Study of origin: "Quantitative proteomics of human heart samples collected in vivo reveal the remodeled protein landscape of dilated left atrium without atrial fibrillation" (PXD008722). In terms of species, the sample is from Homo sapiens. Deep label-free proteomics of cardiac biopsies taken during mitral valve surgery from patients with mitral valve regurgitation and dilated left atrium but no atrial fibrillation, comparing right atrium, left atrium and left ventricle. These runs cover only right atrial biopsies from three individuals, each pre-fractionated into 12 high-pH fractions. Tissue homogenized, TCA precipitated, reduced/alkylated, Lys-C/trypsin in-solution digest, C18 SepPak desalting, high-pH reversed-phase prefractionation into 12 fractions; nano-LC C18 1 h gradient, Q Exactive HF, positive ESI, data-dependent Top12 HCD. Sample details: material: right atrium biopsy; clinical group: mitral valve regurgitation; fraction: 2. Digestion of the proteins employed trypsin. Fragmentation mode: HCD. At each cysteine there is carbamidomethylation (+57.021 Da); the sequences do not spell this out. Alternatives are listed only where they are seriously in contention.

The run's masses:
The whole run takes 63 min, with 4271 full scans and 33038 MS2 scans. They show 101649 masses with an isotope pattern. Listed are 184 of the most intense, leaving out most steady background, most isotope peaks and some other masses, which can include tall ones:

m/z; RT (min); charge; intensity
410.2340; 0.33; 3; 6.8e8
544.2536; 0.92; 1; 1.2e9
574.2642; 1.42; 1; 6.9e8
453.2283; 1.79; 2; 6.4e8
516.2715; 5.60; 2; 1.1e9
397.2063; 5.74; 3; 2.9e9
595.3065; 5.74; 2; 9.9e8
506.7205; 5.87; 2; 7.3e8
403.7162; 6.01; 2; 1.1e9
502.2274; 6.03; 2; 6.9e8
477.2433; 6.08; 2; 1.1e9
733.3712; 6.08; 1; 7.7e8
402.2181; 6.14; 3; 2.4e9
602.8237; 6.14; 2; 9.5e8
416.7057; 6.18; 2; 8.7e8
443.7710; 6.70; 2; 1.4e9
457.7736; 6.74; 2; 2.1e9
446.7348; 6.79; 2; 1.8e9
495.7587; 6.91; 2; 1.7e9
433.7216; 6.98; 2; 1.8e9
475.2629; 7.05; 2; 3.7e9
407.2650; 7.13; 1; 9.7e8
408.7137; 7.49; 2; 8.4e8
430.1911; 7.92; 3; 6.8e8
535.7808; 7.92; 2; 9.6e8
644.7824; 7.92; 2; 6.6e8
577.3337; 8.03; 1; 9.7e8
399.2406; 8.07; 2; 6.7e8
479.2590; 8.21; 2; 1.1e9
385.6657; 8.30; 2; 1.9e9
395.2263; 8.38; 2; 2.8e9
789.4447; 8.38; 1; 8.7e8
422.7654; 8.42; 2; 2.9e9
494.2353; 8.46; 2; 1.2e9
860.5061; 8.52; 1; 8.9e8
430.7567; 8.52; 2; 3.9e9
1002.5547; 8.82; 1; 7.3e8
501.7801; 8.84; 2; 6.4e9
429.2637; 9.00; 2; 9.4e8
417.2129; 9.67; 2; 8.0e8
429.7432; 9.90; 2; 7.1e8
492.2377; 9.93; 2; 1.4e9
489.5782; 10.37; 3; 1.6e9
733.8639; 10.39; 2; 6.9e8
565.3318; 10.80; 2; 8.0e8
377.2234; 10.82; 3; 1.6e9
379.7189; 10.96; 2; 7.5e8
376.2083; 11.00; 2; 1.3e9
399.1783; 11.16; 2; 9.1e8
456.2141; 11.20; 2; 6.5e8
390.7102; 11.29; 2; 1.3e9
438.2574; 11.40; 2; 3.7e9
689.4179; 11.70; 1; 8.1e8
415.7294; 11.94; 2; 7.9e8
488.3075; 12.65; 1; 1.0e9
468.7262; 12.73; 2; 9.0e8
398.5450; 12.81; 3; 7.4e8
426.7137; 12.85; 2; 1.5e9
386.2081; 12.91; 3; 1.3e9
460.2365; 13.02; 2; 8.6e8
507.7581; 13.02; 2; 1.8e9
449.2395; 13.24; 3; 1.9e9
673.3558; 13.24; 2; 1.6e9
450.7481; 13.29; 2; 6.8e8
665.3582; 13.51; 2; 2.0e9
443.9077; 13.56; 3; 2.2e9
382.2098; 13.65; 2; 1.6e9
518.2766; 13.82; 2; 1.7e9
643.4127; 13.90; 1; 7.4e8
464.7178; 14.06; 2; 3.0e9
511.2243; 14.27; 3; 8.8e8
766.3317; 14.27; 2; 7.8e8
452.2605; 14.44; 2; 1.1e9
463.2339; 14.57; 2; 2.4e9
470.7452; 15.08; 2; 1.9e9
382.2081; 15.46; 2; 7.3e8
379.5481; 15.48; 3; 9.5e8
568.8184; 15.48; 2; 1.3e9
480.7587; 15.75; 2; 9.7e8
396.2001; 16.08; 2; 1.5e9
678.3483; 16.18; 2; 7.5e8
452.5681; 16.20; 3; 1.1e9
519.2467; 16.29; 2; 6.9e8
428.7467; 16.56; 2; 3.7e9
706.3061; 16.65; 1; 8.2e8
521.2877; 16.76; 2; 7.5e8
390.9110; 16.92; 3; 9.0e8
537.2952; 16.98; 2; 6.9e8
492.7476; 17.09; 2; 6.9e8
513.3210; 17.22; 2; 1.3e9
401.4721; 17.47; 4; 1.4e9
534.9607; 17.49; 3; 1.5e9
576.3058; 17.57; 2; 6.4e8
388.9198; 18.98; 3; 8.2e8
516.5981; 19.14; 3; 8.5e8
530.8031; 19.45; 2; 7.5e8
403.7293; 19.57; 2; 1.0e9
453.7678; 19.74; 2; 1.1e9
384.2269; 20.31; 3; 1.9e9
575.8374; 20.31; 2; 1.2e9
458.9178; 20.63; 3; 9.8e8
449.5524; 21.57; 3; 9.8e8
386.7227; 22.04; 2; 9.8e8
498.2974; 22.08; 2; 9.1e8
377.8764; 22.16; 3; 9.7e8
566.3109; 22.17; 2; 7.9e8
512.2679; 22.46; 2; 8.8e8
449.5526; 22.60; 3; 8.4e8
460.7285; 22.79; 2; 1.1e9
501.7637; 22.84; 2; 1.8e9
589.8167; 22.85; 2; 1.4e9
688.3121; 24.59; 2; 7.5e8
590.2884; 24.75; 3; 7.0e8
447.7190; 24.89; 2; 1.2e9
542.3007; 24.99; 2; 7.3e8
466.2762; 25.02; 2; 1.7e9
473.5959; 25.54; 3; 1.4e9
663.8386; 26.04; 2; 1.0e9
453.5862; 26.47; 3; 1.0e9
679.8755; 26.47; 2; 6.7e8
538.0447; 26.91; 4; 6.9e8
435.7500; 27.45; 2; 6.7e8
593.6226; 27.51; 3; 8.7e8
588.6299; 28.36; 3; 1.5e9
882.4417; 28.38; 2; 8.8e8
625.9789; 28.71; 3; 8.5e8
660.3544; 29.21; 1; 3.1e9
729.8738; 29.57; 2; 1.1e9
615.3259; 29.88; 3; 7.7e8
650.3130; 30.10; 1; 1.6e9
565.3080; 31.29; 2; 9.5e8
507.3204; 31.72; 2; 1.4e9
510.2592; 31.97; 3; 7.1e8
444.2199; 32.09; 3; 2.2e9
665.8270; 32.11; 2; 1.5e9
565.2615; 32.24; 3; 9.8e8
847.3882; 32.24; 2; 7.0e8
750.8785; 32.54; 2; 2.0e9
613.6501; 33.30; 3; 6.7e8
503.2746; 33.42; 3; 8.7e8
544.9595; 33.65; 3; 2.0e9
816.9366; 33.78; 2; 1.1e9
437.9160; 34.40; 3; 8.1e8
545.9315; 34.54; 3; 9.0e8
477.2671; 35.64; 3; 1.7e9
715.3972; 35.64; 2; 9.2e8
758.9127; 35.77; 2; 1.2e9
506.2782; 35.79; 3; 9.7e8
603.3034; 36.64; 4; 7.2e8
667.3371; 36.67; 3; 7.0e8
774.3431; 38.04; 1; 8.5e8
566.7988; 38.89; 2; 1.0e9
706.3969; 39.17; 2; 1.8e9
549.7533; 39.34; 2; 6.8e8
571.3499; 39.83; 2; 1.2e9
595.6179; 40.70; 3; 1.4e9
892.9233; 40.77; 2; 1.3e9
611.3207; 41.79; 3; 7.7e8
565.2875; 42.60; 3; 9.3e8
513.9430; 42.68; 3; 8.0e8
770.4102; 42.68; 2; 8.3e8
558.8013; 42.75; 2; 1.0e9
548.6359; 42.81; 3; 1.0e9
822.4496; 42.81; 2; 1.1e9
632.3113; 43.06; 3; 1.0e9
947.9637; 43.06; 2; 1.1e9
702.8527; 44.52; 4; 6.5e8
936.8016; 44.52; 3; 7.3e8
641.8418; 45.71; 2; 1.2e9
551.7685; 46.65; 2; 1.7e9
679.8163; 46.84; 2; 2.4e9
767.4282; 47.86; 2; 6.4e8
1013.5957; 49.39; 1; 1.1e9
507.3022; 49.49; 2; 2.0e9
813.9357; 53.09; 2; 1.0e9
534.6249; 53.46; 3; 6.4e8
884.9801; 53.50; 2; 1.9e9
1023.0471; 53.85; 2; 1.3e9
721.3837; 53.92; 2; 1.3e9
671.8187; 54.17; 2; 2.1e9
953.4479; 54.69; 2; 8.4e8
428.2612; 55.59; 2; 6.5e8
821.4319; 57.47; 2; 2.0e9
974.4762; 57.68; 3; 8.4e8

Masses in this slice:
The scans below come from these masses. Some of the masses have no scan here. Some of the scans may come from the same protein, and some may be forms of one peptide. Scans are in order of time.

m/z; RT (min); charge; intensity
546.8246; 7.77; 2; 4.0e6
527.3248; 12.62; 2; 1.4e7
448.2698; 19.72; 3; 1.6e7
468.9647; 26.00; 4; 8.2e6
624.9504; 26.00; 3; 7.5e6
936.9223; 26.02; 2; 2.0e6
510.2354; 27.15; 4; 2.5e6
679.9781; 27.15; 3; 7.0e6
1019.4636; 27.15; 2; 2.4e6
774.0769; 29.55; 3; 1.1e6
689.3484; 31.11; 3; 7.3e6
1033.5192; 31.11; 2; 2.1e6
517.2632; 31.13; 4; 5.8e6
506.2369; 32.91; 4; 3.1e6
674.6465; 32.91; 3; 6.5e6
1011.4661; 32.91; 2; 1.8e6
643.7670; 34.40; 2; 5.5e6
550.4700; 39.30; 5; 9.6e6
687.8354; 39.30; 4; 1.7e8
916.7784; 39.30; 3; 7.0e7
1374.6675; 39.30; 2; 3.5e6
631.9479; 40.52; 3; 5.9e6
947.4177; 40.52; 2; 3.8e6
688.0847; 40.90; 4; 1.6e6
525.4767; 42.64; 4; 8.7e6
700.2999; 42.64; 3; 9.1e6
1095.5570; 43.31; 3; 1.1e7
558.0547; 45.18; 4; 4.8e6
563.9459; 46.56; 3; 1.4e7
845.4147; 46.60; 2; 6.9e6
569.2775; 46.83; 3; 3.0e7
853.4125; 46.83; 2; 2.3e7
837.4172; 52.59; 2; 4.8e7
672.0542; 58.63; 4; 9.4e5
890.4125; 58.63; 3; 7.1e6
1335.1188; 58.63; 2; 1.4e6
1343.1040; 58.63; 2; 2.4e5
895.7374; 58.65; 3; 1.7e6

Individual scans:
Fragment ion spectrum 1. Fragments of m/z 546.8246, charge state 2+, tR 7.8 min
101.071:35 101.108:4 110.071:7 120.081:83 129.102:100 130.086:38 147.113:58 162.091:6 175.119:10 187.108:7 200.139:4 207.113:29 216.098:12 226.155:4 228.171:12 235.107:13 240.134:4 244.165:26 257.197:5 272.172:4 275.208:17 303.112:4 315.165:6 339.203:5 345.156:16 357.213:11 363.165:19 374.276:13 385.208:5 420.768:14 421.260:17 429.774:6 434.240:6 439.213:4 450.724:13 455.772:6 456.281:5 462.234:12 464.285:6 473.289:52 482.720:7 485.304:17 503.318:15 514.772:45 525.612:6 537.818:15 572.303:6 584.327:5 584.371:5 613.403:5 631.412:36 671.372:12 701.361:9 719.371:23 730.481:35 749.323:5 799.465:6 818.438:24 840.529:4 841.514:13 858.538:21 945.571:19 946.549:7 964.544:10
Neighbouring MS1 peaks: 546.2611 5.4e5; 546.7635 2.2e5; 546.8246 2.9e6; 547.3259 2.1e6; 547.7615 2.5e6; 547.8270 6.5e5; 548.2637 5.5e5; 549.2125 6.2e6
Likeliest peptide: FSQVKEVKK [confident]
Labelled peaks: 101.07: immonium Q, 101.11: immonium K, 120.08: immonium F, 129.10: y1-H2O, 130.09: y1-NH3, 147.11: y1, 207.11: a2, 216.10: SQ internal, 228.17: VK internal, 235.11: b2, 257.20: y2-H2O, 275.21: y2, 315.17: SQV internal, 339.20: VKE-H2O internal, 345.16: b3-H2O, 357.21: VKE internal, 363.17: b3, 374.28: y3, 420.77: y7-H2O^2, 421.26: y7-NH3^2, 429.77: y7^2, 434.24: a4, 456.28: VKEV internal, 462.23: b4, 464.29: y8-H2O^2, 473.29: y8^2, 485.30: y4-H2O, 503.32: y4, 537.82: parent-H2O^2, 613.40: y5-H2O, 631.41: y5, 701.36: b6-H2O, 719.37: b6, 730.48: y6, 818.44: b7, 840.53: y7-H2O, 841.51: y7-NH3, 858.54: y7, 945.57: y8

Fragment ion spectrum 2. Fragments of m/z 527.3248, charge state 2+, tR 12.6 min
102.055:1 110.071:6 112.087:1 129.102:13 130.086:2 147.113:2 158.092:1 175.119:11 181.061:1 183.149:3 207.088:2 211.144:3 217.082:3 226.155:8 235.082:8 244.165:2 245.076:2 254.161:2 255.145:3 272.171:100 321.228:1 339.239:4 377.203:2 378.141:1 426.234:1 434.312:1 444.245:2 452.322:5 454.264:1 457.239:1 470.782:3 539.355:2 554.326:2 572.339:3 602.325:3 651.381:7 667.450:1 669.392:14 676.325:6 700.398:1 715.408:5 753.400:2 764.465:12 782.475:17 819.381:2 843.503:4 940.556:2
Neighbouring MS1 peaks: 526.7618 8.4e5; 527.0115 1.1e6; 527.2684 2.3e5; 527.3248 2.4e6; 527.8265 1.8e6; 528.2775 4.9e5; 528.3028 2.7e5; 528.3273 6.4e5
Likeliest peptide: IPKLSKDPR [confident]
Labelled peaks: 112.09: immonium R-NH3, 158.09: y1-NH3, 175.12: y1, 183.15: a2, 211.14: b2, 226.16: PK internal, 254.16: y2-H2O, 255.15: y2-NH3, 272.17: y2, 321.23: b3-H2O, 339.24: b3, 434.31: b4-H2O, 444.25: LSKD internal, 452.32: b4, 470.78: y8^2, 539.36: b5, 602.33: y5, 667.45: b6, 669.39: PKLSKD internal, 715.41: y6, 764.47: b7-H2O, 782.48: b7, 843.50: y7, 940.56: y8

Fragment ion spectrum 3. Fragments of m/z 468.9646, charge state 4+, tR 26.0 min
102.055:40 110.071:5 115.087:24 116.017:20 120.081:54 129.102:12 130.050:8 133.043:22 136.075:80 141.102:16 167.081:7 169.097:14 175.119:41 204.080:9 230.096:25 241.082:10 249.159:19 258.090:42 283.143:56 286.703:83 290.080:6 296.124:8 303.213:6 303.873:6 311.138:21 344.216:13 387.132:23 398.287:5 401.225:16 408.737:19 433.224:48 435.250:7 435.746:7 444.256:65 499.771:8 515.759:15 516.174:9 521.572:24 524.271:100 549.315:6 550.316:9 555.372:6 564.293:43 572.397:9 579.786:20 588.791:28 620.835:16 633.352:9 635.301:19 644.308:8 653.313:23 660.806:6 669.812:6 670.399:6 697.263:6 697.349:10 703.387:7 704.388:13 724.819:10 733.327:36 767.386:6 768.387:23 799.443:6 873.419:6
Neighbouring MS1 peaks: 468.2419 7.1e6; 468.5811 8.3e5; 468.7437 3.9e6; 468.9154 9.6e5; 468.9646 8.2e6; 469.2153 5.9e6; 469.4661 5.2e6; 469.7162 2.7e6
Likeliest peptide: FYPCEECAEDLRKR [confident]
Labelled peaks: 102.06: immonium E, 120.08: immonium F, 133.04: immonium C(cam), 136.08: immonium Y, 175.12: y1, 230.10: PC-CO internal, 258.09: PC internal, 283.14: a2, 286.70: y4^2, 290.08: CE internal, 303.21: y2, 311.14: b2, 344.22: y5^2, 387.13: PCE internal, 398.29: LRK internal, 408.74: y6^2, 435.25: y7-H2O^2, 435.75: y7-NH3^2, 444.26: y7^2, 515.76: y8-NH3^2, 516.17: PCEE internal, 521.57: y12^3, 524.27: y8^2, 555.37: y4-NH3, 572.40: y4, 579.79: y9-H2O^2, 588.79: y9^2, 644.31: y10-H2O^2, 653.31: y10^2, 670.40: y5-NH3, 697.26: b5, 724.82: y11-NH3^2, 733.33: y11^2, 799.44: y6-NH3

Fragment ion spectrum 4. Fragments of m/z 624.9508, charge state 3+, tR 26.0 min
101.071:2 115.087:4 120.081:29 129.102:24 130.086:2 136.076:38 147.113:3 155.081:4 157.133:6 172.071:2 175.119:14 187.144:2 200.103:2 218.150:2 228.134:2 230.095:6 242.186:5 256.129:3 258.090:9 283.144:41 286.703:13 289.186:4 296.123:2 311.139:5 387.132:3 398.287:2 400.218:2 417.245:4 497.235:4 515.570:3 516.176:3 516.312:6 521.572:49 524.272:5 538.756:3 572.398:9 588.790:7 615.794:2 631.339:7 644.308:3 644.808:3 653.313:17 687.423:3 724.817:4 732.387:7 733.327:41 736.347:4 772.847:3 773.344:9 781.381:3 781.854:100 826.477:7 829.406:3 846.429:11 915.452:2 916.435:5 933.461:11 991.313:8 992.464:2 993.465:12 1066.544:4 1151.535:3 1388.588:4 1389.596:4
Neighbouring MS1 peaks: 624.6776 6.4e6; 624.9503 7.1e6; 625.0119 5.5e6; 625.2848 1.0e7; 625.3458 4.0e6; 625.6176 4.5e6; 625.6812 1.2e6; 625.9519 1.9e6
The same neutral mass as scan 3, at another charge and at about the same time. Shared peaks include scan 3's y1, y4, y4^2, y8^2, y9^2, y10^2, y11^2 and y12^3.
Likeliest peptide: FYPCEECAEDLRKR [confident]
Labelled peaks: 120.08: immonium F, 136.08: immonium Y, 175.12: y1, 230.10: PC-CO internal, 258.09: PC internal, 283.14: a2, 286.70: y4^2, 311.14: b2, 387.13: PCE internal, 398.29: LRK internal, 516.18: PCEE internal, 521.57: y12^3, 524.27: y8^2, 572.40: y4, 588.79: y9^2, 644.31: y10-H2O^2, 644.81: y10-H2O^2 isotope, 653.31: y10^2, 687.42: y5, 724.82: y11-NH3^2, 733.33: y11^2, 772.85: y12-H2O^2, 773.34: y12-NH3^2, 781.85: y12^2

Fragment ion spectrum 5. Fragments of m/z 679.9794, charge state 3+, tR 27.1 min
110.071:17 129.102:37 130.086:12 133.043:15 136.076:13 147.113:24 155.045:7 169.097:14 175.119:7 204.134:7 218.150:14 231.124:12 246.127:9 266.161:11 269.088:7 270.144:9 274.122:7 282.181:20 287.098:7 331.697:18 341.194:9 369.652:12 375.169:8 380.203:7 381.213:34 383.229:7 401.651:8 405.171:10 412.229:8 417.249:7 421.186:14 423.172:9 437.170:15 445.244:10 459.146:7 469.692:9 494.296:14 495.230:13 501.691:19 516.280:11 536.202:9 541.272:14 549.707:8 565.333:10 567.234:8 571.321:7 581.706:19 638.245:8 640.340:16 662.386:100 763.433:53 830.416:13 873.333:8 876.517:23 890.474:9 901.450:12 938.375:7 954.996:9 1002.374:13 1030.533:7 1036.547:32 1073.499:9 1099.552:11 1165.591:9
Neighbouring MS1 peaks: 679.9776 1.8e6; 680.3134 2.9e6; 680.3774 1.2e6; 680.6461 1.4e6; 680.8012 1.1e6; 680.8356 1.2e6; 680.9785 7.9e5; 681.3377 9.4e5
Likeliest peptide: KHNN[Deamidated]CM[Oxidation]AECLTPAIYAK [probable]; else KHN[Deamidated]NCM[Oxidation]AECLTPAIYAK [unlikely]
Too few site-determining ions to place the modification firmly.
Labelled peaks (top candidate): 110.07: immonium H, 129.10: y1-H2O, 130.09: y1-NH3, 133.04: immonium C(cam), 136.08: immonium Y, 147.11: y1, 169.10: PA internal, 218.15: y2, 246.13: CL-CO internal, 266.16: b2, 270.14: TPA internal, 274.12: CL internal, 282.18: PAI internal, 331.70: y6^2, 375.17: CLT internal, 380.20: b3, 381.21: y3, 383.23: LTPA internal, 401.65: b6^2, 437.17: b7^2, 445.24: PAIY internal, 494.30: y4, 495.23: b4, 501.69: b8^2, 516.28: PAIYA internal, 565.33: y5, 581.71: b9^2, 638.25: b10^2, 662.39: y6, 763.43: y7, 873.33: b7, 876.52: y8, 938.38: b8-CH4SO, 1002.37: b8, 1036.55: y9, 1165.59: y10

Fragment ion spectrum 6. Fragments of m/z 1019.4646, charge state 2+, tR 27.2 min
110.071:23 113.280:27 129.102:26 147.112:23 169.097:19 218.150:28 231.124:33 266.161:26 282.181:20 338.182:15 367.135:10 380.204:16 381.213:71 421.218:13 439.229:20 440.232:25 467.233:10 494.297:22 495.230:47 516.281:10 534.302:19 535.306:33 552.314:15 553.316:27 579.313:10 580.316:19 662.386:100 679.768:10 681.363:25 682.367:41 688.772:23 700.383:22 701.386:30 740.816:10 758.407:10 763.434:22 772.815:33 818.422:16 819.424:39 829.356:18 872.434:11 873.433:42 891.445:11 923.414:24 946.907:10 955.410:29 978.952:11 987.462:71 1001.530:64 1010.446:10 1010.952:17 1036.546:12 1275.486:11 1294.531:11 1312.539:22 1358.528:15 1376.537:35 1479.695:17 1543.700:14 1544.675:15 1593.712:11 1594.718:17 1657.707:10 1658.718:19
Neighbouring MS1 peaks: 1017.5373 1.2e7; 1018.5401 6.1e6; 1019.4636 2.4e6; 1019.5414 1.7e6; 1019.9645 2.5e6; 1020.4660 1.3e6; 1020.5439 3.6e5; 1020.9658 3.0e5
The same neutral mass as scan 5, in a different charge state and at about the same time. Shared peaks include scan 5's b4, y1, y2, y3, y4, y6, y7 and y9.
Likeliest peptide: KHNN[Deamidated]CM[Oxidation]AECLTPAIYAK [confident]
Labelled peaks: 110.07: immonium H, 129.10: y1-H2O, 147.11: y1, 169.10: PA internal, 218.15: y2, 266.16: b2, 282.18: PAI internal, 367.14: HNN[Deamidated] internal, 380.20: b3, 381.21: y3, 467.23: a4, 494.30: y4, 495.23: b4, 516.28: PAIYA internal, 662.39: y6, 679.77: b11-H2O^2, 688.77: b11^2, 763.43: y7, 772.82: b13^2, 829.36: b14^2, 923.41: y16-CH4SO^2, 946.91: y16-NH3^2, 955.41: y16^2, 987.46: parent-CH4SO^2, 1010.95: parent-NH3^2, 1036.55: y9, 1275.49: b10, 1312.54: b11-CH4SO, 1358.53: b11-H2O, 1376.54: b11, 1479.70: y13-CH4SO, 1543.70: y13, 1593.71: b14-CH4SO, 1594.72: y14-CH4SO, 1657.71: b14, 1658.72: y14

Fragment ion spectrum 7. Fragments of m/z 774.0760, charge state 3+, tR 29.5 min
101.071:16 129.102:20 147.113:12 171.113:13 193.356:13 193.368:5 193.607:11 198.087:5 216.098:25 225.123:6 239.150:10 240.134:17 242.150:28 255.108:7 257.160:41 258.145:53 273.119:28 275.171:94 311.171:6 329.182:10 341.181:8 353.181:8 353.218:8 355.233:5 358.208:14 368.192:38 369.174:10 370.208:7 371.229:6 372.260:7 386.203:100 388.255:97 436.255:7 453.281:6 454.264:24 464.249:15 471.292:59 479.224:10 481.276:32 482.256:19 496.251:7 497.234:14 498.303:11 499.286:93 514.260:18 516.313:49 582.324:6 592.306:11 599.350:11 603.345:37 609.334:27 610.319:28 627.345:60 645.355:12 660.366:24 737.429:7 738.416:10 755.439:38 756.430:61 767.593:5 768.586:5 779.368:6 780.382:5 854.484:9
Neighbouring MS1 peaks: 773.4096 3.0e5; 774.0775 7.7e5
Likeliest peptide: VVNRANTVQEATFQM[Oxidation]ELPKK with an M+1 precursor [unlikely]; else VASIQPGGFLTNIAGTSDKWEK with an M+1 precursor [unlikely]
Different peptides fit this precursor.
Labelled peaks (top candidate): 101.07: immonium Q, 129.10: y1-H2O, 147.11: y1, 355.23: y3-NH3, 372.26: y3, 854.48: b8

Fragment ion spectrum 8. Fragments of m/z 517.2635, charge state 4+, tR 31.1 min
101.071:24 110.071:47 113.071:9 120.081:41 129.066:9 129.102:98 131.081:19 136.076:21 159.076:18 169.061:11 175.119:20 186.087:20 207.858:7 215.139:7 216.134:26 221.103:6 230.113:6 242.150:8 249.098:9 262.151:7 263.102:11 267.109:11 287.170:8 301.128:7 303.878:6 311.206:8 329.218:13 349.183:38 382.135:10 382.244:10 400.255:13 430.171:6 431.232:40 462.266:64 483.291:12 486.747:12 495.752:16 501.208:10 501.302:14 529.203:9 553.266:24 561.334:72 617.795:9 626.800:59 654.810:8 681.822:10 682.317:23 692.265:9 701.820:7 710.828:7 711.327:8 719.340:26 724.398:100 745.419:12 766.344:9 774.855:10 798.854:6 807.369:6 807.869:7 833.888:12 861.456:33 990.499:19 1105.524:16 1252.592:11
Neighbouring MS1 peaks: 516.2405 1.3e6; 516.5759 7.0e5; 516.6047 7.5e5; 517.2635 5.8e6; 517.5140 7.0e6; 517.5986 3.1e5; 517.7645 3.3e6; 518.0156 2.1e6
Likeliest peptide: ASKITQGQFDEHYVLSSR [confident]
Labelled peaks: 101.07: immonium Q, 110.07: immonium H, 120.08: immonium F, 131.08: a2, 136.08: immonium Y, 159.08: b2, 175.12: y1, 186.09: QG internal, 215.14: IT internal, 216.13: SK internal, 230.11: TQ internal, 242.15: b5-H2O^2, 249.10: EH-H2O internal, 262.15: y2, 263.10: FD internal, 267.11: EH internal, 287.17: b3, 301.13: HY internal, 311.21: SKI-H2O internal, 329.22: SKI internal, 349.18: y3, 382.14: DEH internal, 382.24: b4-H2O, 400.26: b4, 430.17: EHY internal, 431.23: y7^2, 462.27: y4, 483.29: b5-H2O, 486.75: y8-H2O^2, 495.75: y8^2, 501.30: b5, 529.20: FDEH internal, 553.27: y9^2, 561.33: y5, 617.80: y10-H2O^2, 626.80: y10^2, 681.82: y11-H2O^2, 682.32: y11-NH3^2, 710.83: y12-NH3^2, 711.33: y12-NH3^2 isotope, 719.34: y12^2, 724.40: y6, 774.86: y13-NH3^2, 833.89: y14^2, 861.46: y7, 990.50: y8, 1105.52: y9, 1252.59: y10

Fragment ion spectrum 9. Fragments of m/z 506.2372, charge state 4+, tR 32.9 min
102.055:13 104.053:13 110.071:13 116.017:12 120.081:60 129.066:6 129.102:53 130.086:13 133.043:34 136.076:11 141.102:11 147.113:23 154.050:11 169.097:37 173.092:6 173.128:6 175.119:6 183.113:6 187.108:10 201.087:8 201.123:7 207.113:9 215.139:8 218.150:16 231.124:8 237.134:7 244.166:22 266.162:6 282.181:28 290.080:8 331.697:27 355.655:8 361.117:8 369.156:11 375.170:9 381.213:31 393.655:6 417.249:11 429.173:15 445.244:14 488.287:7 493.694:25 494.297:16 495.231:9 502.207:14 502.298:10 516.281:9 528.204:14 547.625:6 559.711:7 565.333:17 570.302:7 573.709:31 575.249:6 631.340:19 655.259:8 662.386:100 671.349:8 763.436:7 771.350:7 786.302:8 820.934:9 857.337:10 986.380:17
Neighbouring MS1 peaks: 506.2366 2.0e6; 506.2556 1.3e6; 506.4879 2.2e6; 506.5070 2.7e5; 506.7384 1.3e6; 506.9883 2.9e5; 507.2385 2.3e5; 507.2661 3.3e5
Against scan 6, the neutral mass is about 15.99 Da lighter. Shared peaks include scan 6's b2, b4, y1, y2, y3, y4, y6 and y7.
Likeliest peptide: KHNN[Deamidated]CMAECLTPAIYAK [possible]; else KHN[Deamidated]NCMAECLTPAIYAK [possible]
Too few site-determining ions to place the modification firmly.
Labelled peaks (top candidate): 102.06: immonium E, 104.05: immonium M, 110.07: immonium H, 129.10: y1-H2O, 130.09: y1-NH3, 133.04: immonium C(cam), 136.08: immonium Y, 141.10: PA-CO internal, 147.11: y1, 169.10: PA internal, 173.09: AE-CO internal, 201.09: AE internal, 201.12: y2-NH3, 215.14: LT internal, 218.15: y2, 266.16: b2, 282.18: PAI internal, 290.08: EC internal, 331.70: y6^2, 361.12: AEC internal, 375.17: CLT internal, 381.21: y3, 393.66: b6^2, 429.17: b7^2, 445.24: PAIY internal, 493.69: b8^2, 494.30: y4, 495.23: b4, 516.28: PAIYA internal, 565.33: y5, 573.71: b9^2, 655.26: b5, 662.39: y6, 763.44: y7, 786.30: b6, 857.34: b7, 986.38: b8

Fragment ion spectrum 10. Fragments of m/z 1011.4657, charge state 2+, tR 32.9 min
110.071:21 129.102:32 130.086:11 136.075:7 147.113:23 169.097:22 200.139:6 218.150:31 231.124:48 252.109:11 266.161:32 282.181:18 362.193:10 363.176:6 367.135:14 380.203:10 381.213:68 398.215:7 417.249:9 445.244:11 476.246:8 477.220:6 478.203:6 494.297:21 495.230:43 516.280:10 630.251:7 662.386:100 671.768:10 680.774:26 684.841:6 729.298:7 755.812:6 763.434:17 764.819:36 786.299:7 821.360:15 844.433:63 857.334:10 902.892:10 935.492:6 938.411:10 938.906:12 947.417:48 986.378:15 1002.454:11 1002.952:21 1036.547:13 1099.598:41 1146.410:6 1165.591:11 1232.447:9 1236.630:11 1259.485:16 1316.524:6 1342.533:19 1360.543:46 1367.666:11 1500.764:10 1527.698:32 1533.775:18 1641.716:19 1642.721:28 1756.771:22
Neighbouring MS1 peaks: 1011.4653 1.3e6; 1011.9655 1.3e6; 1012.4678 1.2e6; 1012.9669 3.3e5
Relative to scan 6, this peptide measures about 16.00 Da lighter. The peaks in common include that scan's b4, y1, y2, y3, y4, y6, y7 and y9. Shifted by that mass, divided by the ion's charge: scan 6's b10 to 1259.49, b11 to 1360.54, b11^2 to 680.77, b13^2 to 764.82, b14 to 1641.72.
Likeliest peptide: KHNN[Deamidated]CMAECLTPAIYAK [confident]
Labelled peaks: 110.07: immonium H, 129.10: y1-H2O, 130.09: y1-NH3, 136.08: immonium Y, 147.11: y1, 169.10: PA internal, 200.14: y2-H2O, 218.15: y2, 252.11: HN internal, 266.16: b2, 282.18: PAI internal, 362.19: b3-H2O, 363.18: b3-NH3, 367.14: HNN[Deamidated] internal, 380.20: b3, 381.21: y3, 445.24: PAIY internal, 477.22: b4-H2O, 478.20: b4-NH3, 494.30: y4, 495.23: b4, 516.28: PAIYA internal, 630.25: b10^2, 662.39: y6, 671.77: b11-H2O^2, 680.77: b11^2, 729.30: b12^2, 755.81: b13-H2O^2, 763.43: y7, 764.82: b13^2, 786.30: b6, 821.36: b14^2, 857.33: b7, 902.89: b15^2, 938.41: b16^2, 938.91: y16-NH3^2, 947.42: y16^2, 986.38: b8, 1002.45: parent-H2O^2, 1002.95: parent-NH3^2, 1036.55: y9, 1146.41: b9, 1165.59: y10, 1236.63: y11, 1259.49: b10, 1342.53: b11-H2O, 1360.54: b11, 1367.67: y12, 1527.70: y13, 1641.72: b14, 1642.72: y14, 1756.77: y15

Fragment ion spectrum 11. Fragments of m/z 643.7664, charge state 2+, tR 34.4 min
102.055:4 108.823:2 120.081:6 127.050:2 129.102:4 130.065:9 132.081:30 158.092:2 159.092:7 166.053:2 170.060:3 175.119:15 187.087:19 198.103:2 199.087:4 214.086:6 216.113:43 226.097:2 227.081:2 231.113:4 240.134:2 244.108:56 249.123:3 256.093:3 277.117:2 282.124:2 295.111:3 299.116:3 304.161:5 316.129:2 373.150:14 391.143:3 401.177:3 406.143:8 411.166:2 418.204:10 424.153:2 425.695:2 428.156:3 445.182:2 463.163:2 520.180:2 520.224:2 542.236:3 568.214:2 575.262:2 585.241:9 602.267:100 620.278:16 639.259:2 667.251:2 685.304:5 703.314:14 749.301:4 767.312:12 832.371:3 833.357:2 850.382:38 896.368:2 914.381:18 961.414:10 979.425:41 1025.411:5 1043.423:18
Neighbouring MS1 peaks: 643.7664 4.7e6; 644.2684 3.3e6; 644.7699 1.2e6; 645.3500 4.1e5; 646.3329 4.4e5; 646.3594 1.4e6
Likeliest peptide: GWEFM[Oxidation]W[Oxidation]NER [probable]
Labelled peaks: 102.06: immonium E, 120.08: immonium F, 158.09: y1-NH3, 159.09: immonium W, 175.12: y1, 216.11: a2, 226.10: b2-H2O, 244.11: b2, 249.12: EF-CO internal, 277.12: EF internal, 295.11: FM[Oxidation] internal, 304.16: y2, 316.13: WE internal, 373.15: b3, 401.18: y3-NH3, 406.14: EFM[Oxidation]-H2O internal, 418.20: y3, 424.15: EFM[Oxidation] internal, 520.22: b4, 602.27: y4-H2O, 620.28: y4, 639.26: a5, 667.25: b5, 703.31: y5-CH4SO, 749.30: y5-H2O, 767.31: y5, 850.38: y6-CH4SO, 896.37: y6-H2O, 914.38: y6, 979.43: y7-CH4SO, 1025.41: y7-H2O, 1043.42: y7

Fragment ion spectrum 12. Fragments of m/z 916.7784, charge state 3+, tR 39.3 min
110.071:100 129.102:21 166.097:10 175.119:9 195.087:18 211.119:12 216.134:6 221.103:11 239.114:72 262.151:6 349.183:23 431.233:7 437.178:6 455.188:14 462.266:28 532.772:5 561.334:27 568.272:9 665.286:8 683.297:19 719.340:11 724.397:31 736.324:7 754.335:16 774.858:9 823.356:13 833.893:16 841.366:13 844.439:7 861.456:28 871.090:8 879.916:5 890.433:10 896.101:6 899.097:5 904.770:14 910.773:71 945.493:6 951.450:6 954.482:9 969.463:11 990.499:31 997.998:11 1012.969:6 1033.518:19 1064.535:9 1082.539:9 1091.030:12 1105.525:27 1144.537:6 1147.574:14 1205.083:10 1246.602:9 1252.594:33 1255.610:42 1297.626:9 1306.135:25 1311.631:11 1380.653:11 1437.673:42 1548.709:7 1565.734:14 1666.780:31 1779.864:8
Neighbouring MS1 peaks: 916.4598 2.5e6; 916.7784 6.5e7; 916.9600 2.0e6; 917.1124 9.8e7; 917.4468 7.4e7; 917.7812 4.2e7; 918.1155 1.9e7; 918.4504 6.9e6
Compared with scan 8, the neutral mass is about 682.29 Da heavier. Recurring here: scan 8's y6, y7, y7^2, y8, y9, y10, y12^2 and y14^2. Moved by the same mass: scan 8's b2 to 841.37 (b8 here), b3 to 969.46 (b9 here), b4 to 1082.54 (b10 here).
Likeliest peptide: HTTDLDASKITQGQFDEHYVLSSR [confident]
Labelled peaks: 110.07: immonium H, 175.12: y1, 211.12: a2, 216.13: SK internal, 221.10: b2-H2O, 239.11: b2, 262.15: y2, 349.18: y3, 431.23: y7^2, 437.18: b4-H2O, 455.19: b4, 462.27: y4, 532.77: b10-H2O^2, 561.33: y5, 568.27: b5, 665.29: b6-H2O, 683.30: b6, 719.34: y12^2, 724.40: y6, 736.32: b7-H2O, 754.34: b7, 774.86: y13-NH3^2, 823.36: b8-H2O, 833.89: y14^2, 841.37: b8, 861.46: y7, 871.09: y23^3, 879.92: b16^2, 890.43: y15^2, 910.77: parent-H2O^3, 951.45: b9-H2O, 954.48: y16^2, 969.46: b9, 990.50: y8, 998.00: y17^2, 1012.97: b18^2, 1033.52: y18^2, 1064.54: b10-H2O, 1082.54: b10, 1091.03: y19^2, 1105.53: y9, 1147.57: y20^2, 1205.08: y21^2, 1246.60: y22-H2O^2, 1252.59: y10, 1255.61: y22^2, 1297.63: y23-NH3^2, 1306.14: y23^2, 1380.65: y11, 1437.67: y12, 1548.71: y13-NH3, 1565.73: y13, 1666.78: y14, 1779.86: y15

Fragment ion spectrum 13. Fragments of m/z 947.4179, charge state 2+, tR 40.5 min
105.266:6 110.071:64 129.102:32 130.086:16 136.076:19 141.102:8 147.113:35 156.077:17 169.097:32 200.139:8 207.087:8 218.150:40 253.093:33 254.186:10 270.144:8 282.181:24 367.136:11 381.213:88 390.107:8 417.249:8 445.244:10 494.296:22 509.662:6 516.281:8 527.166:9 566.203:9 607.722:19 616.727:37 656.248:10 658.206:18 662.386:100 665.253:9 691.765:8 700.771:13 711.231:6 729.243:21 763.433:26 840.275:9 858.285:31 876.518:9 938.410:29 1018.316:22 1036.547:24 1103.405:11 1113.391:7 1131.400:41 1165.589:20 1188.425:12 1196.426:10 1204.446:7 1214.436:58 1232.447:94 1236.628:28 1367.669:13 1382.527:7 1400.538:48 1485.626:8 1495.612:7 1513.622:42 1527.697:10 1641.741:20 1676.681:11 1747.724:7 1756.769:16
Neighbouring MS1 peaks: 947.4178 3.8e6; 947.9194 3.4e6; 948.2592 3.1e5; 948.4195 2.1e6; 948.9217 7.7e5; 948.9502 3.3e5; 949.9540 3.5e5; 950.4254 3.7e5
Compared with scan 10, the neutral mass is about 128.10 Da lighter. Recurring here: scan 10's y6, y7, y9, y10, y11, y12, y13 and y15. Moved by the same mass: scan 10's b4 to 367.14 (b3 here), b6 to 658.21 (b5 here), b7 to 729.24 (b6 here), b8 to 858.29 (b7 here), b9 to 1018.32 (b8 here).
Likeliest peptide: HN[Deamidated]NCMAECLTPAIYAK [confident]
Labelled peaks: 110.07: immonium H, 129.10: y1-H2O, 130.09: y1-NH3, 136.08: immonium Y, 141.10: PA-CO internal, 147.11: y1, 169.10: PA internal, 200.14: y2-H2O, 218.15: y2, 253.09: b2, 270.14: TPA internal, 282.18: PAI internal, 367.14: b3, 381.21: y3, 390.11: N[Deamidated]NC internal, 445.24: PAIY internal, 494.30: y4, 509.66: b8^2, 516.28: PAIYA internal, 527.17: b4, 566.20: b9^2, 607.72: b10-H2O^2, 616.73: b10^2, 656.25: b11-H2O^2, 658.21: b5, 662.39: y6, 665.25: b11^2, 691.77: b12-H2O^2, 700.77: b12^2, 711.23: b6-H2O, 729.24: b6, 763.43: y7, 840.28: b7-H2O, 858.29: b7, 876.52: y8, 938.41: parent-H2O^2, 1018.32: b8, 1036.55: y9, 1103.41: a9, 1113.39: b9-H2O, 1131.40: b9, 1165.59: y10, 1204.45: a10, 1214.44: b10-H2O, 1232.45: b10, 1236.63: y11, 1367.67: y12, 1382.53: b12-H2O, 1400.54: b12, 1485.63: a13, 1495.61: b13-H2O, 1513.62: b13, 1527.70: y13, 1641.74: y14, 1676.68: b14, 1747.72: b15, 1756.77: y15

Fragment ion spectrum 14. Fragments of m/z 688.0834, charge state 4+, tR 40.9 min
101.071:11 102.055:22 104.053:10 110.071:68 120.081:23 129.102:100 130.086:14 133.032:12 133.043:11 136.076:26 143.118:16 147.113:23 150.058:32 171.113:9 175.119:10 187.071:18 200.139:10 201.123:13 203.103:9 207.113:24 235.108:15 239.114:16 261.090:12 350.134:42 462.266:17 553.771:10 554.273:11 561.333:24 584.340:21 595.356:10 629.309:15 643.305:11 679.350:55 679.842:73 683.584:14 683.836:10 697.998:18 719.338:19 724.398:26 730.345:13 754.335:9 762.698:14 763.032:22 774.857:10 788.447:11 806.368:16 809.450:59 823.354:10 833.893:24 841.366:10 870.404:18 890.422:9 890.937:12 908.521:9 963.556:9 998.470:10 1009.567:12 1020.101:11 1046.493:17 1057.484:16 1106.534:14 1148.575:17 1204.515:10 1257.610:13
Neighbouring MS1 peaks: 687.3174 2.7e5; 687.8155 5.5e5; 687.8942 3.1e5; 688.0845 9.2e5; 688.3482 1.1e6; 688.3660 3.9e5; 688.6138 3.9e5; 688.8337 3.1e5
Likeliest peptide: HTTDLDASKITQGQFDEHYVLSSR with an M+1 precursor [likely]; else HTTDLDASKITQ[Deamidated]GQFDEHYVLSSR [unlikely]
Deamidation and a 13C precursor both add about 1 Da.
Labelled peaks (top candidate): 101.07: immonium Q, 102.06: immonium E, 110.07: immonium H, 120.08: immonium F, 136.08: immonium Y, 175.12: y1, 239.11: b2, 462.27: y4, 561.33: y5, 683.58: parent-NH3^4, 683.84: parent-NH3^4 isotope, 719.34: y12^2, 724.40: y6, 754.34: b7, 774.86: y13-NH3^2, 823.35: b8-H2O, 833.89: y14^2, 841.37: b8

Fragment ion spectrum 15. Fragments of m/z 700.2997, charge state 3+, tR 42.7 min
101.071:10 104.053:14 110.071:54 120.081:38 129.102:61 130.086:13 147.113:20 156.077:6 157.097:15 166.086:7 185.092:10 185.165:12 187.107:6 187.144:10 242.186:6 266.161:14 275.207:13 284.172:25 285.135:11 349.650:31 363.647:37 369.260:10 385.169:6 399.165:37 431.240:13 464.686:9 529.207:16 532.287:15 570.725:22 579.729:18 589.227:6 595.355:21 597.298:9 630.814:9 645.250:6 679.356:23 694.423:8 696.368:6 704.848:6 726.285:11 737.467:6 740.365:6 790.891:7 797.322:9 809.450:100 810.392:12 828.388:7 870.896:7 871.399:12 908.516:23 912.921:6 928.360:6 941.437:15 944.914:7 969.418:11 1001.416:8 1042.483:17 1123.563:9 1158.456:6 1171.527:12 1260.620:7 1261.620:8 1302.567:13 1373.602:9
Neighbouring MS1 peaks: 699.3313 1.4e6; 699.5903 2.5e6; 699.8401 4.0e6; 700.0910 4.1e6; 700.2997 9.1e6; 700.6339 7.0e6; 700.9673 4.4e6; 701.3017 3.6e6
Likeliest peptide: PSQM[Oxidation]EHAMETMMFTFHK [confident]
Labelled peaks: 101.07: immonium Q, 104.05: immonium M, 110.07: immonium H, 120.08: immonium F, 129.10: y1-H2O, 130.09: y1-NH3, 147.11: y1, 157.10: a2, 185.09: b2, 266.16: y2-H2O, 284.17: y2, 285.14: FH internal, 363.65: b6^2, 399.17: b7^2, 431.24: y3, 464.69: b8^2, 529.21: b9^2, 532.29: y4, 570.73: b10-H2O^2, 579.73: b10^2, 589.23: b5, 645.25: b11^2, 679.36: y5, 726.29: b6, 797.32: b7, 810.39: y6, 928.36: b8, 941.44: y7, 969.42: y16-CH4SO^2, 1001.42: y16^2, 1042.48: y8, 1158.46: b10, 1171.53: y9, 1302.57: y10, 1373.60: y11

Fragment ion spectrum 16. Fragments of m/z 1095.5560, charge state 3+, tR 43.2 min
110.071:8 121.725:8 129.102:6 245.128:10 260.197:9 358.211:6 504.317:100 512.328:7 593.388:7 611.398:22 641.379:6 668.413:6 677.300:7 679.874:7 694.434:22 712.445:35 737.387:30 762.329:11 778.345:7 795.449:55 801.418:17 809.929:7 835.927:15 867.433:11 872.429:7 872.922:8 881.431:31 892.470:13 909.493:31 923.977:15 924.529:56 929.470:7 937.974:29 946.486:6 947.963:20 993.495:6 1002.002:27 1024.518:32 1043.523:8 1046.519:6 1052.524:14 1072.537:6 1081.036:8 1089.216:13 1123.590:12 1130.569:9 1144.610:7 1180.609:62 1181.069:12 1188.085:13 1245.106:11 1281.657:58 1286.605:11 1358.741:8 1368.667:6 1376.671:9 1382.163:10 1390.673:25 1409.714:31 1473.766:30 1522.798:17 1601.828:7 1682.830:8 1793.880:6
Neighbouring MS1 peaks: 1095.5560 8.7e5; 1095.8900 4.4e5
Likeliest peptide: LRNKVTPN[Deamidated]GYTLDQCIQTGVDNPGHPFIK with an M+1 precursor [probable]
Labelled peaks: 110.07: immonium H, 129.10: y1-H2O, 245.13: PF internal, 260.20: y2, 358.21: PFI internal, 504.32: y4, 512.33: b4, 593.39: b5-H2O, 611.40: b5, 641.38: y5, 679.87: b12^2, 694.43: b6-H2O, 712.45: b6, 737.39: b13^2, 795.45: y7, 801.42: b14^2, 872.43: b15-H2O^2, 872.92: b15-NH3^2, 881.43: b15^2, 892.47: y8-NH3, 909.49: y8, 924.53: b8, 937.97: b16^2, 993.50: b17-NH3^2, 1002.00: b17^2, 1024.52: y9, 1043.52: b18-H2O^2, 1052.52: b18^2, 1081.04: b19^2, 1089.22: parent-H2O^3, 1123.59: y10, 1130.57: b20^2, 1144.61: b10, 1180.61: y11, 1188.09: b21^2, 1245.11: b22^2, 1281.66: y12, 1286.61: y23^2, 1358.74: b12, 1382.16: b25-NH3^2, 1390.67: b25^2, 1409.71: y13, 1473.77: b13, 1522.80: y14, 1601.83: b14, 1682.83: y15

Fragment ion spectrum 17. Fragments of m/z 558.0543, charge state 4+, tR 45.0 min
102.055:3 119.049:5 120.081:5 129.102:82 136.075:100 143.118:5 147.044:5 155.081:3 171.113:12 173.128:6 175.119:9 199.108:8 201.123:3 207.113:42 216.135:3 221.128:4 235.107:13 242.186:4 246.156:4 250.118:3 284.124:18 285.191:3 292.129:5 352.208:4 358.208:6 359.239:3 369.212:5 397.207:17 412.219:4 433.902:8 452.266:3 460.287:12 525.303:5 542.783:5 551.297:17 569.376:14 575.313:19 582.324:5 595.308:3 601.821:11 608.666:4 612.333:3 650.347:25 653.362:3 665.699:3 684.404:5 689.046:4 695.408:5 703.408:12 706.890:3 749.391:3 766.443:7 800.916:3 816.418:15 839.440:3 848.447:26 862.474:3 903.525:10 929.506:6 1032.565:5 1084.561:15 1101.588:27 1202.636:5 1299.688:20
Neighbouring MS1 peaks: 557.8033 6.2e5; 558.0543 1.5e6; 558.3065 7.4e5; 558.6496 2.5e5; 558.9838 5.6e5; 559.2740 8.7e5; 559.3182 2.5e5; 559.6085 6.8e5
Likeliest peptide: unassigned

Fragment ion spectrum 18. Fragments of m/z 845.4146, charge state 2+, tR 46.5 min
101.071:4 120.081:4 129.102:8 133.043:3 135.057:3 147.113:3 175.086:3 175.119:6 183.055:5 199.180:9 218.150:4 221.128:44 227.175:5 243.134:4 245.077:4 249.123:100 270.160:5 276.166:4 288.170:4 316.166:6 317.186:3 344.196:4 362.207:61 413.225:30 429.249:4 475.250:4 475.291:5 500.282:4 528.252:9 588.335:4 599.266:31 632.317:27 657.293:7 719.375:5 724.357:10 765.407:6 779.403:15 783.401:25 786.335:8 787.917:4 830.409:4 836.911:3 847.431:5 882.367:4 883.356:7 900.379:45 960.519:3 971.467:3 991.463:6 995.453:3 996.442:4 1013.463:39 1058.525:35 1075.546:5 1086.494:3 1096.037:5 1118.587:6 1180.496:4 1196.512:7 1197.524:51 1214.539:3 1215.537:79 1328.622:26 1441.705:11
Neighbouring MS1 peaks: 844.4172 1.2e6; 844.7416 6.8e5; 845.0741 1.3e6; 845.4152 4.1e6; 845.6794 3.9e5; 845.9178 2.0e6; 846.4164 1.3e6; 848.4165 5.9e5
Likeliest peptide: TFLIW[Oxidation]INEEDHTR [probable]
Labelled peaks: 120.08: immonium F, 175.12: y1, 199.18: LI-CO internal, 221.13: a2, 227.18: LI internal, 245.08: ED internal, 249.12: b2, 276.17: y2, 288.17: IW[Oxidation]-CO internal, 316.17: IW[Oxidation] internal, 344.20: b3-H2O, 362.21: b3, 413.23: y3, 429.25: LIW[Oxidation] internal, 475.29: b4, 528.25: y4, 599.27: y9-H2O^2, 657.29: y5, 786.34: y6, 882.37: y7-H2O, 883.36: y7-NH3, 900.38: y7, 995.45: y8-H2O, 996.44: y8-NH3, 1013.46: y8, 1197.52: y9-H2O, 1215.54: y9, 1328.62: y10, 1441.71: y11

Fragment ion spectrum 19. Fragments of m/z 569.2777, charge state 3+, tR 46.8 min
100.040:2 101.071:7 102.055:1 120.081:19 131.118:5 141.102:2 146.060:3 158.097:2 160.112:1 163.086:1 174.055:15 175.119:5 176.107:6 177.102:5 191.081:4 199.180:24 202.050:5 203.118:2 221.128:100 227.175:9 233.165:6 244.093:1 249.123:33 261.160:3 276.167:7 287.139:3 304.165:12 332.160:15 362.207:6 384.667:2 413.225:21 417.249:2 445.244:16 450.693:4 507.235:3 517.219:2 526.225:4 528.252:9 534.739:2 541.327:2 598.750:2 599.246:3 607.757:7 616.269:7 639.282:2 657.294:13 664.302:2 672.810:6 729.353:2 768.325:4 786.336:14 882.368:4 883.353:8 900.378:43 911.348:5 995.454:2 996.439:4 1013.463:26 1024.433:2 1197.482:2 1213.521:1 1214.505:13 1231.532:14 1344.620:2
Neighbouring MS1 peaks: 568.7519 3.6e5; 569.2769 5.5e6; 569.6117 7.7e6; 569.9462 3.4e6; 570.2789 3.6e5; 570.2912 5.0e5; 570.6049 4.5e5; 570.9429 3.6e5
Compared with scan 18, the neutral mass is about 16.00 Da heavier. The peaks in common include scan 18's y1, y2, y3, y4, y5, y6, y7 and y8. Shifted by that mass: that scan's y9 to 1231.53, y10 to 1344.62.
Likeliest peptide: TFLIW[Dioxidation]INEEDHTR [probable]
Labelled peaks: 102.06: immonium E, 120.08: immonium F, 175.12: y1, 199.18: LI-CO internal, 221.13: a2, 227.18: LI internal, 233.17: FL-CO internal, 244.09: NE internal, 249.12: b2, 261.16: FL internal, 276.17: y2, 304.17: IW[Dioxidation]-CO internal, 332.16: IW[Dioxidation] internal, 362.21: b3, 384.67: y6-H2O^2, 413.23: y3, 445.24: LIW[Dioxidation] internal, 450.69: y7^2, 507.24: y8^2, 528.25: y4, 607.76: y9-NH3^2, 616.27: y9^2, 639.28: y5-H2O, 657.29: y5, 664.30: y10-NH3^2, 672.81: y10^2, 729.35: y11^2, 768.33: y6-H2O, 786.34: y6, 882.37: y7-H2O, 883.35: y7-NH3, 900.38: y7, 995.45: y8-H2O, 996.44: y8-NH3, 1013.46: y8, 1213.52: y9-H2O, 1214.51: y9-NH3, 1231.53: y9, 1344.62: y10

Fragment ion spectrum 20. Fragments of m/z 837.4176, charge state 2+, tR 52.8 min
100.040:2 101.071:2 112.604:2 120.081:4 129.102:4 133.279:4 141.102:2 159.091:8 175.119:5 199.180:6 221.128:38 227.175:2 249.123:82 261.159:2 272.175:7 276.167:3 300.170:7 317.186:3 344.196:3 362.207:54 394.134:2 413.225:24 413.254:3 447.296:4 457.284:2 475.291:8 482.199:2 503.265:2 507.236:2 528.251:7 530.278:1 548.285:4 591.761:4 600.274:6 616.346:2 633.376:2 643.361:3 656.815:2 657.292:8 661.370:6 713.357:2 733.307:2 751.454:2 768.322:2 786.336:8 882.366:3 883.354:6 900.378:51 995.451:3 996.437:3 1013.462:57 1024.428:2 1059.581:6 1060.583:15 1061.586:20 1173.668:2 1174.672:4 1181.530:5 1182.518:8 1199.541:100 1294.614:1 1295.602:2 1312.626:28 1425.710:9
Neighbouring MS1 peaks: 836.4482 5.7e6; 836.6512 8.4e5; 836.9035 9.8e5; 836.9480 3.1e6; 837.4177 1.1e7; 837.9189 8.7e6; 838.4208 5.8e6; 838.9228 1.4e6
Compared with scan 18, this peptide measures about 15.99 Da lighter. Shared peaks include that scan's y1, y2, y3, y4, y5, y6, y7 and y8. Moved by the same mass: scan 18's y9 to 1199.54, y10 to 1312.63, y11 to 1425.71.
Likeliest peptide: TFLIWINEEDHTR [confident]
Labelled peaks: 120.08: immonium F, 159.09: immonium W, 175.12: y1, 199.18: LI-CO internal, 221.13: a2, 227.18: LI internal, 249.12: b2, 261.16: FL internal, 272.18: IW-CO internal, 276.17: y2, 300.17: IW internal, 344.20: b3-H2O, 362.21: b3, 413.23: y3, 413.25: LIW internal, 447.30: a4, 457.28: b4-H2O, 475.29: b4, 507.24: y8^2, 528.25: y4, 591.76: y9-NH3^2, 600.27: y9^2, 633.38: a5, 643.36: b5-H2O, 656.82: y10^2, 657.29: y5, 661.37: b5, 713.36: y11^2, 768.32: y6-H2O, 786.34: y6, 882.37: y7-H2O, 883.35: y7-NH3, 900.38: y7, 995.45: y8-H2O, 996.44: y8-NH3, 1013.46: y8, 1181.53: y9-H2O, 1182.52: y9-NH3, 1199.54: y9, 1294.61: y10-H2O, 1295.60: y10-NH3, 1312.63: y10, 1425.71: y11

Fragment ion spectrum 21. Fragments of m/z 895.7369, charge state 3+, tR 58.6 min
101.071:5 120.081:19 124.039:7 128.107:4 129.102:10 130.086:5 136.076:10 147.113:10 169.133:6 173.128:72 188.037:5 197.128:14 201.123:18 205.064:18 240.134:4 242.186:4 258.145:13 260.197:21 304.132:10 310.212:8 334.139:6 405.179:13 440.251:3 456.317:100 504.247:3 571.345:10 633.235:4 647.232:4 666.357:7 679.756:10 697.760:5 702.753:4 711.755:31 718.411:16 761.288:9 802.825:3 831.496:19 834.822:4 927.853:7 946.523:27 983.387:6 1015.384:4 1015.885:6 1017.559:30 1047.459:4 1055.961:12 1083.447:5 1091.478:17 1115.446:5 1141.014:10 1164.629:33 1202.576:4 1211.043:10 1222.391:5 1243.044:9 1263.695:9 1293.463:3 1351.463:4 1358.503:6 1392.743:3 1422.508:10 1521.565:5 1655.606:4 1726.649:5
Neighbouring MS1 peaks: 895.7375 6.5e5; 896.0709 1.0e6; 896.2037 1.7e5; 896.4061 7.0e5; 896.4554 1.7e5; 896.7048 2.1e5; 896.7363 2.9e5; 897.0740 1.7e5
Likeliest peptide: TVGM[Oxidation]VAGDEESYEVFADLFDPVIK + a calcium ion in place of two protons (+37.947 Da) (site open) [probable]
Labelled peaks: 120.08: immonium F, 129.10: y1-H2O, 130.09: y1-NH3, 136.08: immonium Y, 147.11: y1, 169.13: PV-CO internal, 173.13: a2, 197.13: PV internal, 201.12: b2, 205.06: GM[Oxidation] internal, 240.13: b3-H2O, 242.19: y2-H2O, 258.15: b3, 260.20: y2, 304.13: VGM[Oxidation] internal, 310.21: PVI internal, 334.14: FAD internal, 405.18: b4, 440.25: b5-CH4SO, 456.32: y4, 504.25: b5, 571.35: y5, 718.41: y6, 831.50: y7, 946.52: y8, 1017.56: y9, 1055.96: y18^2, 1091.48: y19^2, 1141.01: y20^2, 1164.63: y10, 1211.04: y22-CH4SO^2, 1243.04: y22^2, 1263.70: y11, 1293.46: b12, 1358.50: b13-CH4SO, 1392.74: y12, 1422.51: b13, 1521.57: b14

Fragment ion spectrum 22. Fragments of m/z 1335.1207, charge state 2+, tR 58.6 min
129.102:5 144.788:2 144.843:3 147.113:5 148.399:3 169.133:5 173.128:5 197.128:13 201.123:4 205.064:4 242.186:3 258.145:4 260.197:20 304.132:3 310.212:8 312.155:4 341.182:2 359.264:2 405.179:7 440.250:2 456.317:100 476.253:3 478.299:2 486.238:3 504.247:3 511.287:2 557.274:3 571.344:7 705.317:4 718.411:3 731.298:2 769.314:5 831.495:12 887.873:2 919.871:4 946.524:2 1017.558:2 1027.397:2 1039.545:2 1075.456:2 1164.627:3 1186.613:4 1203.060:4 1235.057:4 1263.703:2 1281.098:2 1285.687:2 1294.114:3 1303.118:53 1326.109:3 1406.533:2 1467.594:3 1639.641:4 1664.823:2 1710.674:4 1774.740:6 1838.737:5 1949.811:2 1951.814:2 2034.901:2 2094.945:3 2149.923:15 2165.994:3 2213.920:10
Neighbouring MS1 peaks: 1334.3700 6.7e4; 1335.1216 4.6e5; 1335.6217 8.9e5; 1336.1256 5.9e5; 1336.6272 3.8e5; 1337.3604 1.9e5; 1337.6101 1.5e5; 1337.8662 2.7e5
Compared with scan 21, this peptide measures about 15.96 Da lighter. Shared peaks include scan 21's y4, y5, y6, y7, y8, y9, y10 and y11. Shifted by that mass, divided by the ion's charge: scan 21's b13 to 1406.53, y22^2 to 1235.06.
Likeliest peptide: TVGM[Oxidation]VAGDEESYEVFADLFDPVIK with a sodium ion in place of a proton (+21.982 Da); the site is not settled [probable]
Labelled peaks: 129.10: y1-H2O, 147.11: y1, 169.13: PV-CO internal, 173.13: a2, 197.13: PV internal, 201.12: b2, 205.06: GM[Oxidation] internal, 242.19: y2-H2O, 258.15: b3, 260.20: y2, 304.13: VGM[Oxidation] internal, 310.21: PVI internal, 312.16: DPV internal, 341.18: b4-CH4SO, 359.26: y3, 405.18: b4, 440.25: b5-CH4SO, 456.32: y4, 476.25: a5, 486.24: b5-H2O, 504.25: b5, 511.29: b6-CH4SO, 557.27: b6-H2O, 571.34: y5, 705.32: b8-CH4SO, 718.41: y6, 769.31: b8, 831.50: y7, 946.52: y8, 1017.56: y9, 1027.40: b10, 1164.63: y10, 1203.06: y22-CH4SO^2, 1235.06: y22^2, 1263.70: y11, 1303.12: parent-CH4SO^2, 1326.11: parent-H2O^2, 1406.53: b13, 1774.74: b17-CH4SO, 1838.74: b17, 1951.81: b18, 2034.90: b19-CH4SO, 2094.95: y18, 2149.92: b20-CH4SO, 2165.99: y19, 2213.92: b20

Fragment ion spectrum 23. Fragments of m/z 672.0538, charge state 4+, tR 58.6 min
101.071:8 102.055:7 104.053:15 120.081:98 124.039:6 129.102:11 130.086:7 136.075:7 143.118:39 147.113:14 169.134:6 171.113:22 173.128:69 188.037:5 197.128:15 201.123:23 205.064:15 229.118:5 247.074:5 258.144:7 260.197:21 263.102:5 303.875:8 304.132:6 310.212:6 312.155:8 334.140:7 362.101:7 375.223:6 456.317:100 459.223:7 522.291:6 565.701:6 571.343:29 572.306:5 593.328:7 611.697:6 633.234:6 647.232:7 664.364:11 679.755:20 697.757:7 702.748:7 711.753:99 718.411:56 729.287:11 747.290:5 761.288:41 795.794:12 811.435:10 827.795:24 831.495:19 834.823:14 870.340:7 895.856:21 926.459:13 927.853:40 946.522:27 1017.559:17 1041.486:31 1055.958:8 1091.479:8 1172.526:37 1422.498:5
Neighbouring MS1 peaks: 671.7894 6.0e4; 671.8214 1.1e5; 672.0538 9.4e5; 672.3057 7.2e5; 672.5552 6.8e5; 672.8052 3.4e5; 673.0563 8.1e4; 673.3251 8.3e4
Same neutral mass as scan 21, at another charge and at about the same time. Shared peaks include scan 21's y4, y5, y6, y7, y8, y9, y18^2 and y19^2.
Likeliest peptide: TVGM[Oxidation]VAGDEESYEVFADLFDPVIK with a calcium ion in place of two protons (+37.947 Da); the site is not settled [probable]
Labelled peaks: 102.06: immonium E, 104.05: immonium M, 120.08: immonium F, 129.10: y1-H2O, 130.09: y1-NH3, 136.08: immonium Y, 143.12: VA-CO internal, 147.11: y1, 169.13: PV-CO internal, 171.11: VA internal, 173.13: a2, 197.13: PV internal, 201.12: b2, 205.06: GM[Oxidation] internal, 229.12: EV internal, 258.14: b3, 260.20: y2, 263.10: FD internal, 304.13: VGM[Oxidation] internal, 310.21: PVI internal, 312.16: DPV internal, 334.14: FAD internal, 456.32: y4, 459.22: FDPV internal, 571.34: y5, 718.41: y6, 831.50: y7, 946.52: y8, 1017.56: y9, 1055.96: y18^2, 1091.48: y19^2, 1422.50: b13

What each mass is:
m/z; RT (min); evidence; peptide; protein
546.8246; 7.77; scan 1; FSQVKEVKK; GSR
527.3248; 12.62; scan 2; IPKLSKDPR; CKMT2
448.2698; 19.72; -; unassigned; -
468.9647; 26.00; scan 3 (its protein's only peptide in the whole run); FYPCEECAEDLRKR; GFER (rests on one peptide)
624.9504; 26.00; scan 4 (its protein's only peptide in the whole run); FYPCEECAEDLRKR; GFER (rests on one peptide)
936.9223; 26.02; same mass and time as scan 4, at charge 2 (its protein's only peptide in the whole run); FYPCEECAEDLRKR; GFER (rests on one peptide)
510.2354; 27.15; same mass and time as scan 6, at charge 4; KHNN[Deamidated]CM[Oxidation]AECLTPAIYAK; CKMT2
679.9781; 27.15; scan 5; KHNN[Deamidated]CM[Oxidation]AECLTPAIYAK (site uncertain); CKMT2
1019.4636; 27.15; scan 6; KHNN[Deamidated]CM[Oxidation]AECLTPAIYAK; CKMT2
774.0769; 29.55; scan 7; VVNRANTVQEATFQM[Oxidation]ELPKK with an M+1 precursor (only a guess); ITIH4, if the peptide is right
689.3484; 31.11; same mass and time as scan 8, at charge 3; ASKITQGQFDEHYVLSSR; CKMT2
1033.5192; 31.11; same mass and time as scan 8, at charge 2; ASKITQGQFDEHYVLSSR; CKMT2
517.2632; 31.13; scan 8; ASKITQGQFDEHYVLSSR; CKMT2
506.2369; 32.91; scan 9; KHNN[Deamidated]CMAECLTPAIYAK (site uncertain); CKMT2
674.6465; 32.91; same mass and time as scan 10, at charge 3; KHNN[Deamidated]CMAECLTPAIYAK; CKMT2
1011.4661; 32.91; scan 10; KHNN[Deamidated]CMAECLTPAIYAK; CKMT2
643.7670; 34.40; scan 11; GWEFM[Oxidation]W[Oxidation]NER; CKMT2 (or a close relative)
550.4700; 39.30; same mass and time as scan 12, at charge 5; HTTDLDASKITQGQFDEHYVLSSR; CKMT2
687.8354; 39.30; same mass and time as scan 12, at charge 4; HTTDLDASKITQGQFDEHYVLSSR; CKMT2
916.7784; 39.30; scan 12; HTTDLDASKITQGQFDEHYVLSSR; CKMT2
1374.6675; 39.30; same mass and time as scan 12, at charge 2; HTTDLDASKITQGQFDEHYVLSSR; CKMT2
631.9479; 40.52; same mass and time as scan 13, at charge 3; HN[Deamidated]NCMAECLTPAIYAK; CKMT2
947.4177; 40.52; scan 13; HN[Deamidated]NCMAECLTPAIYAK; CKMT2
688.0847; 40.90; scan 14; HTTDLDASKITQGQFDEHYVLSSR with an M+1 precursor (uncertain); CKMT2
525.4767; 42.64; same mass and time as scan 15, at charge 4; PSQM[Oxidation]EHAMETMMFTFHK; S100A10
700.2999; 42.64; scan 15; PSQM[Oxidation]EHAMETMMFTFHK; S100A10
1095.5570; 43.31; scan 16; LRNKVTPN[Deamidated]GYTLDQCIQTGVDNPGHPFIK with an M+1 precursor; CKMT2
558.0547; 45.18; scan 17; unassigned; -
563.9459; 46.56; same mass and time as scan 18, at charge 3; TFLIW[Oxidation]INEEDHTR; CKMT2
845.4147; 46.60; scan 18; TFLIW[Oxidation]INEEDHTR; CKMT2
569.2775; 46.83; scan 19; TFLIW[Dioxidation]INEEDHTR; CKMT2
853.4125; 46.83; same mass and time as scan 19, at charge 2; TFLIW[Dioxidation]INEEDHTR; CKMT2
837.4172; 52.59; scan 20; TFLIWINEEDHTR; CKMT2
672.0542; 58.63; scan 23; TVGM[Oxidation]VAGDEESYEVFADLFDPVIK with a calcium ion in place of two protons (+37.947 Da) (unlocalised); CKMT2
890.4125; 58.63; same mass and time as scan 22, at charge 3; TVGM[Oxidation]VAGDEESYEVFADLFDPVIK with a sodium ion in place of a proton (+21.982 Da) (unlocalised); CKMT2
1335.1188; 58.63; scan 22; TVGM[Oxidation]VAGDEESYEVFADLFDPVIK and a sodium ion in place of a proton (+21.982 Da), position not fixed by the fragments; CKMT2
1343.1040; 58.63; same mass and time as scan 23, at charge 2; TVGM[Oxidation]VAGDEESYEVFADLFDPVIK, carrying a calcium ion in place of two protons (+37.947 Da) at an undetermined site; CKMT2
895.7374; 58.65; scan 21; TVGM[Oxidation]VAGDEESYEVFADLFDPVIK plus a calcium ion in place of two protons (+37.947 Da), site not determined; CKMT2

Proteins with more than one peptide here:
- Scans 2, 5, 6, 8, 9, 10, 11, 12, 13, 14, 16, 18, 19, 20, 21, 22 and 23: 9 peptides of Creatine kinase S-type, mitochondrial (CKMT2, P17540). These scans cover residues 59-128, 141-164, 258-270, 302-310 and 333-341 of its 419 residues. 1 of the peptides could also come from a close relative.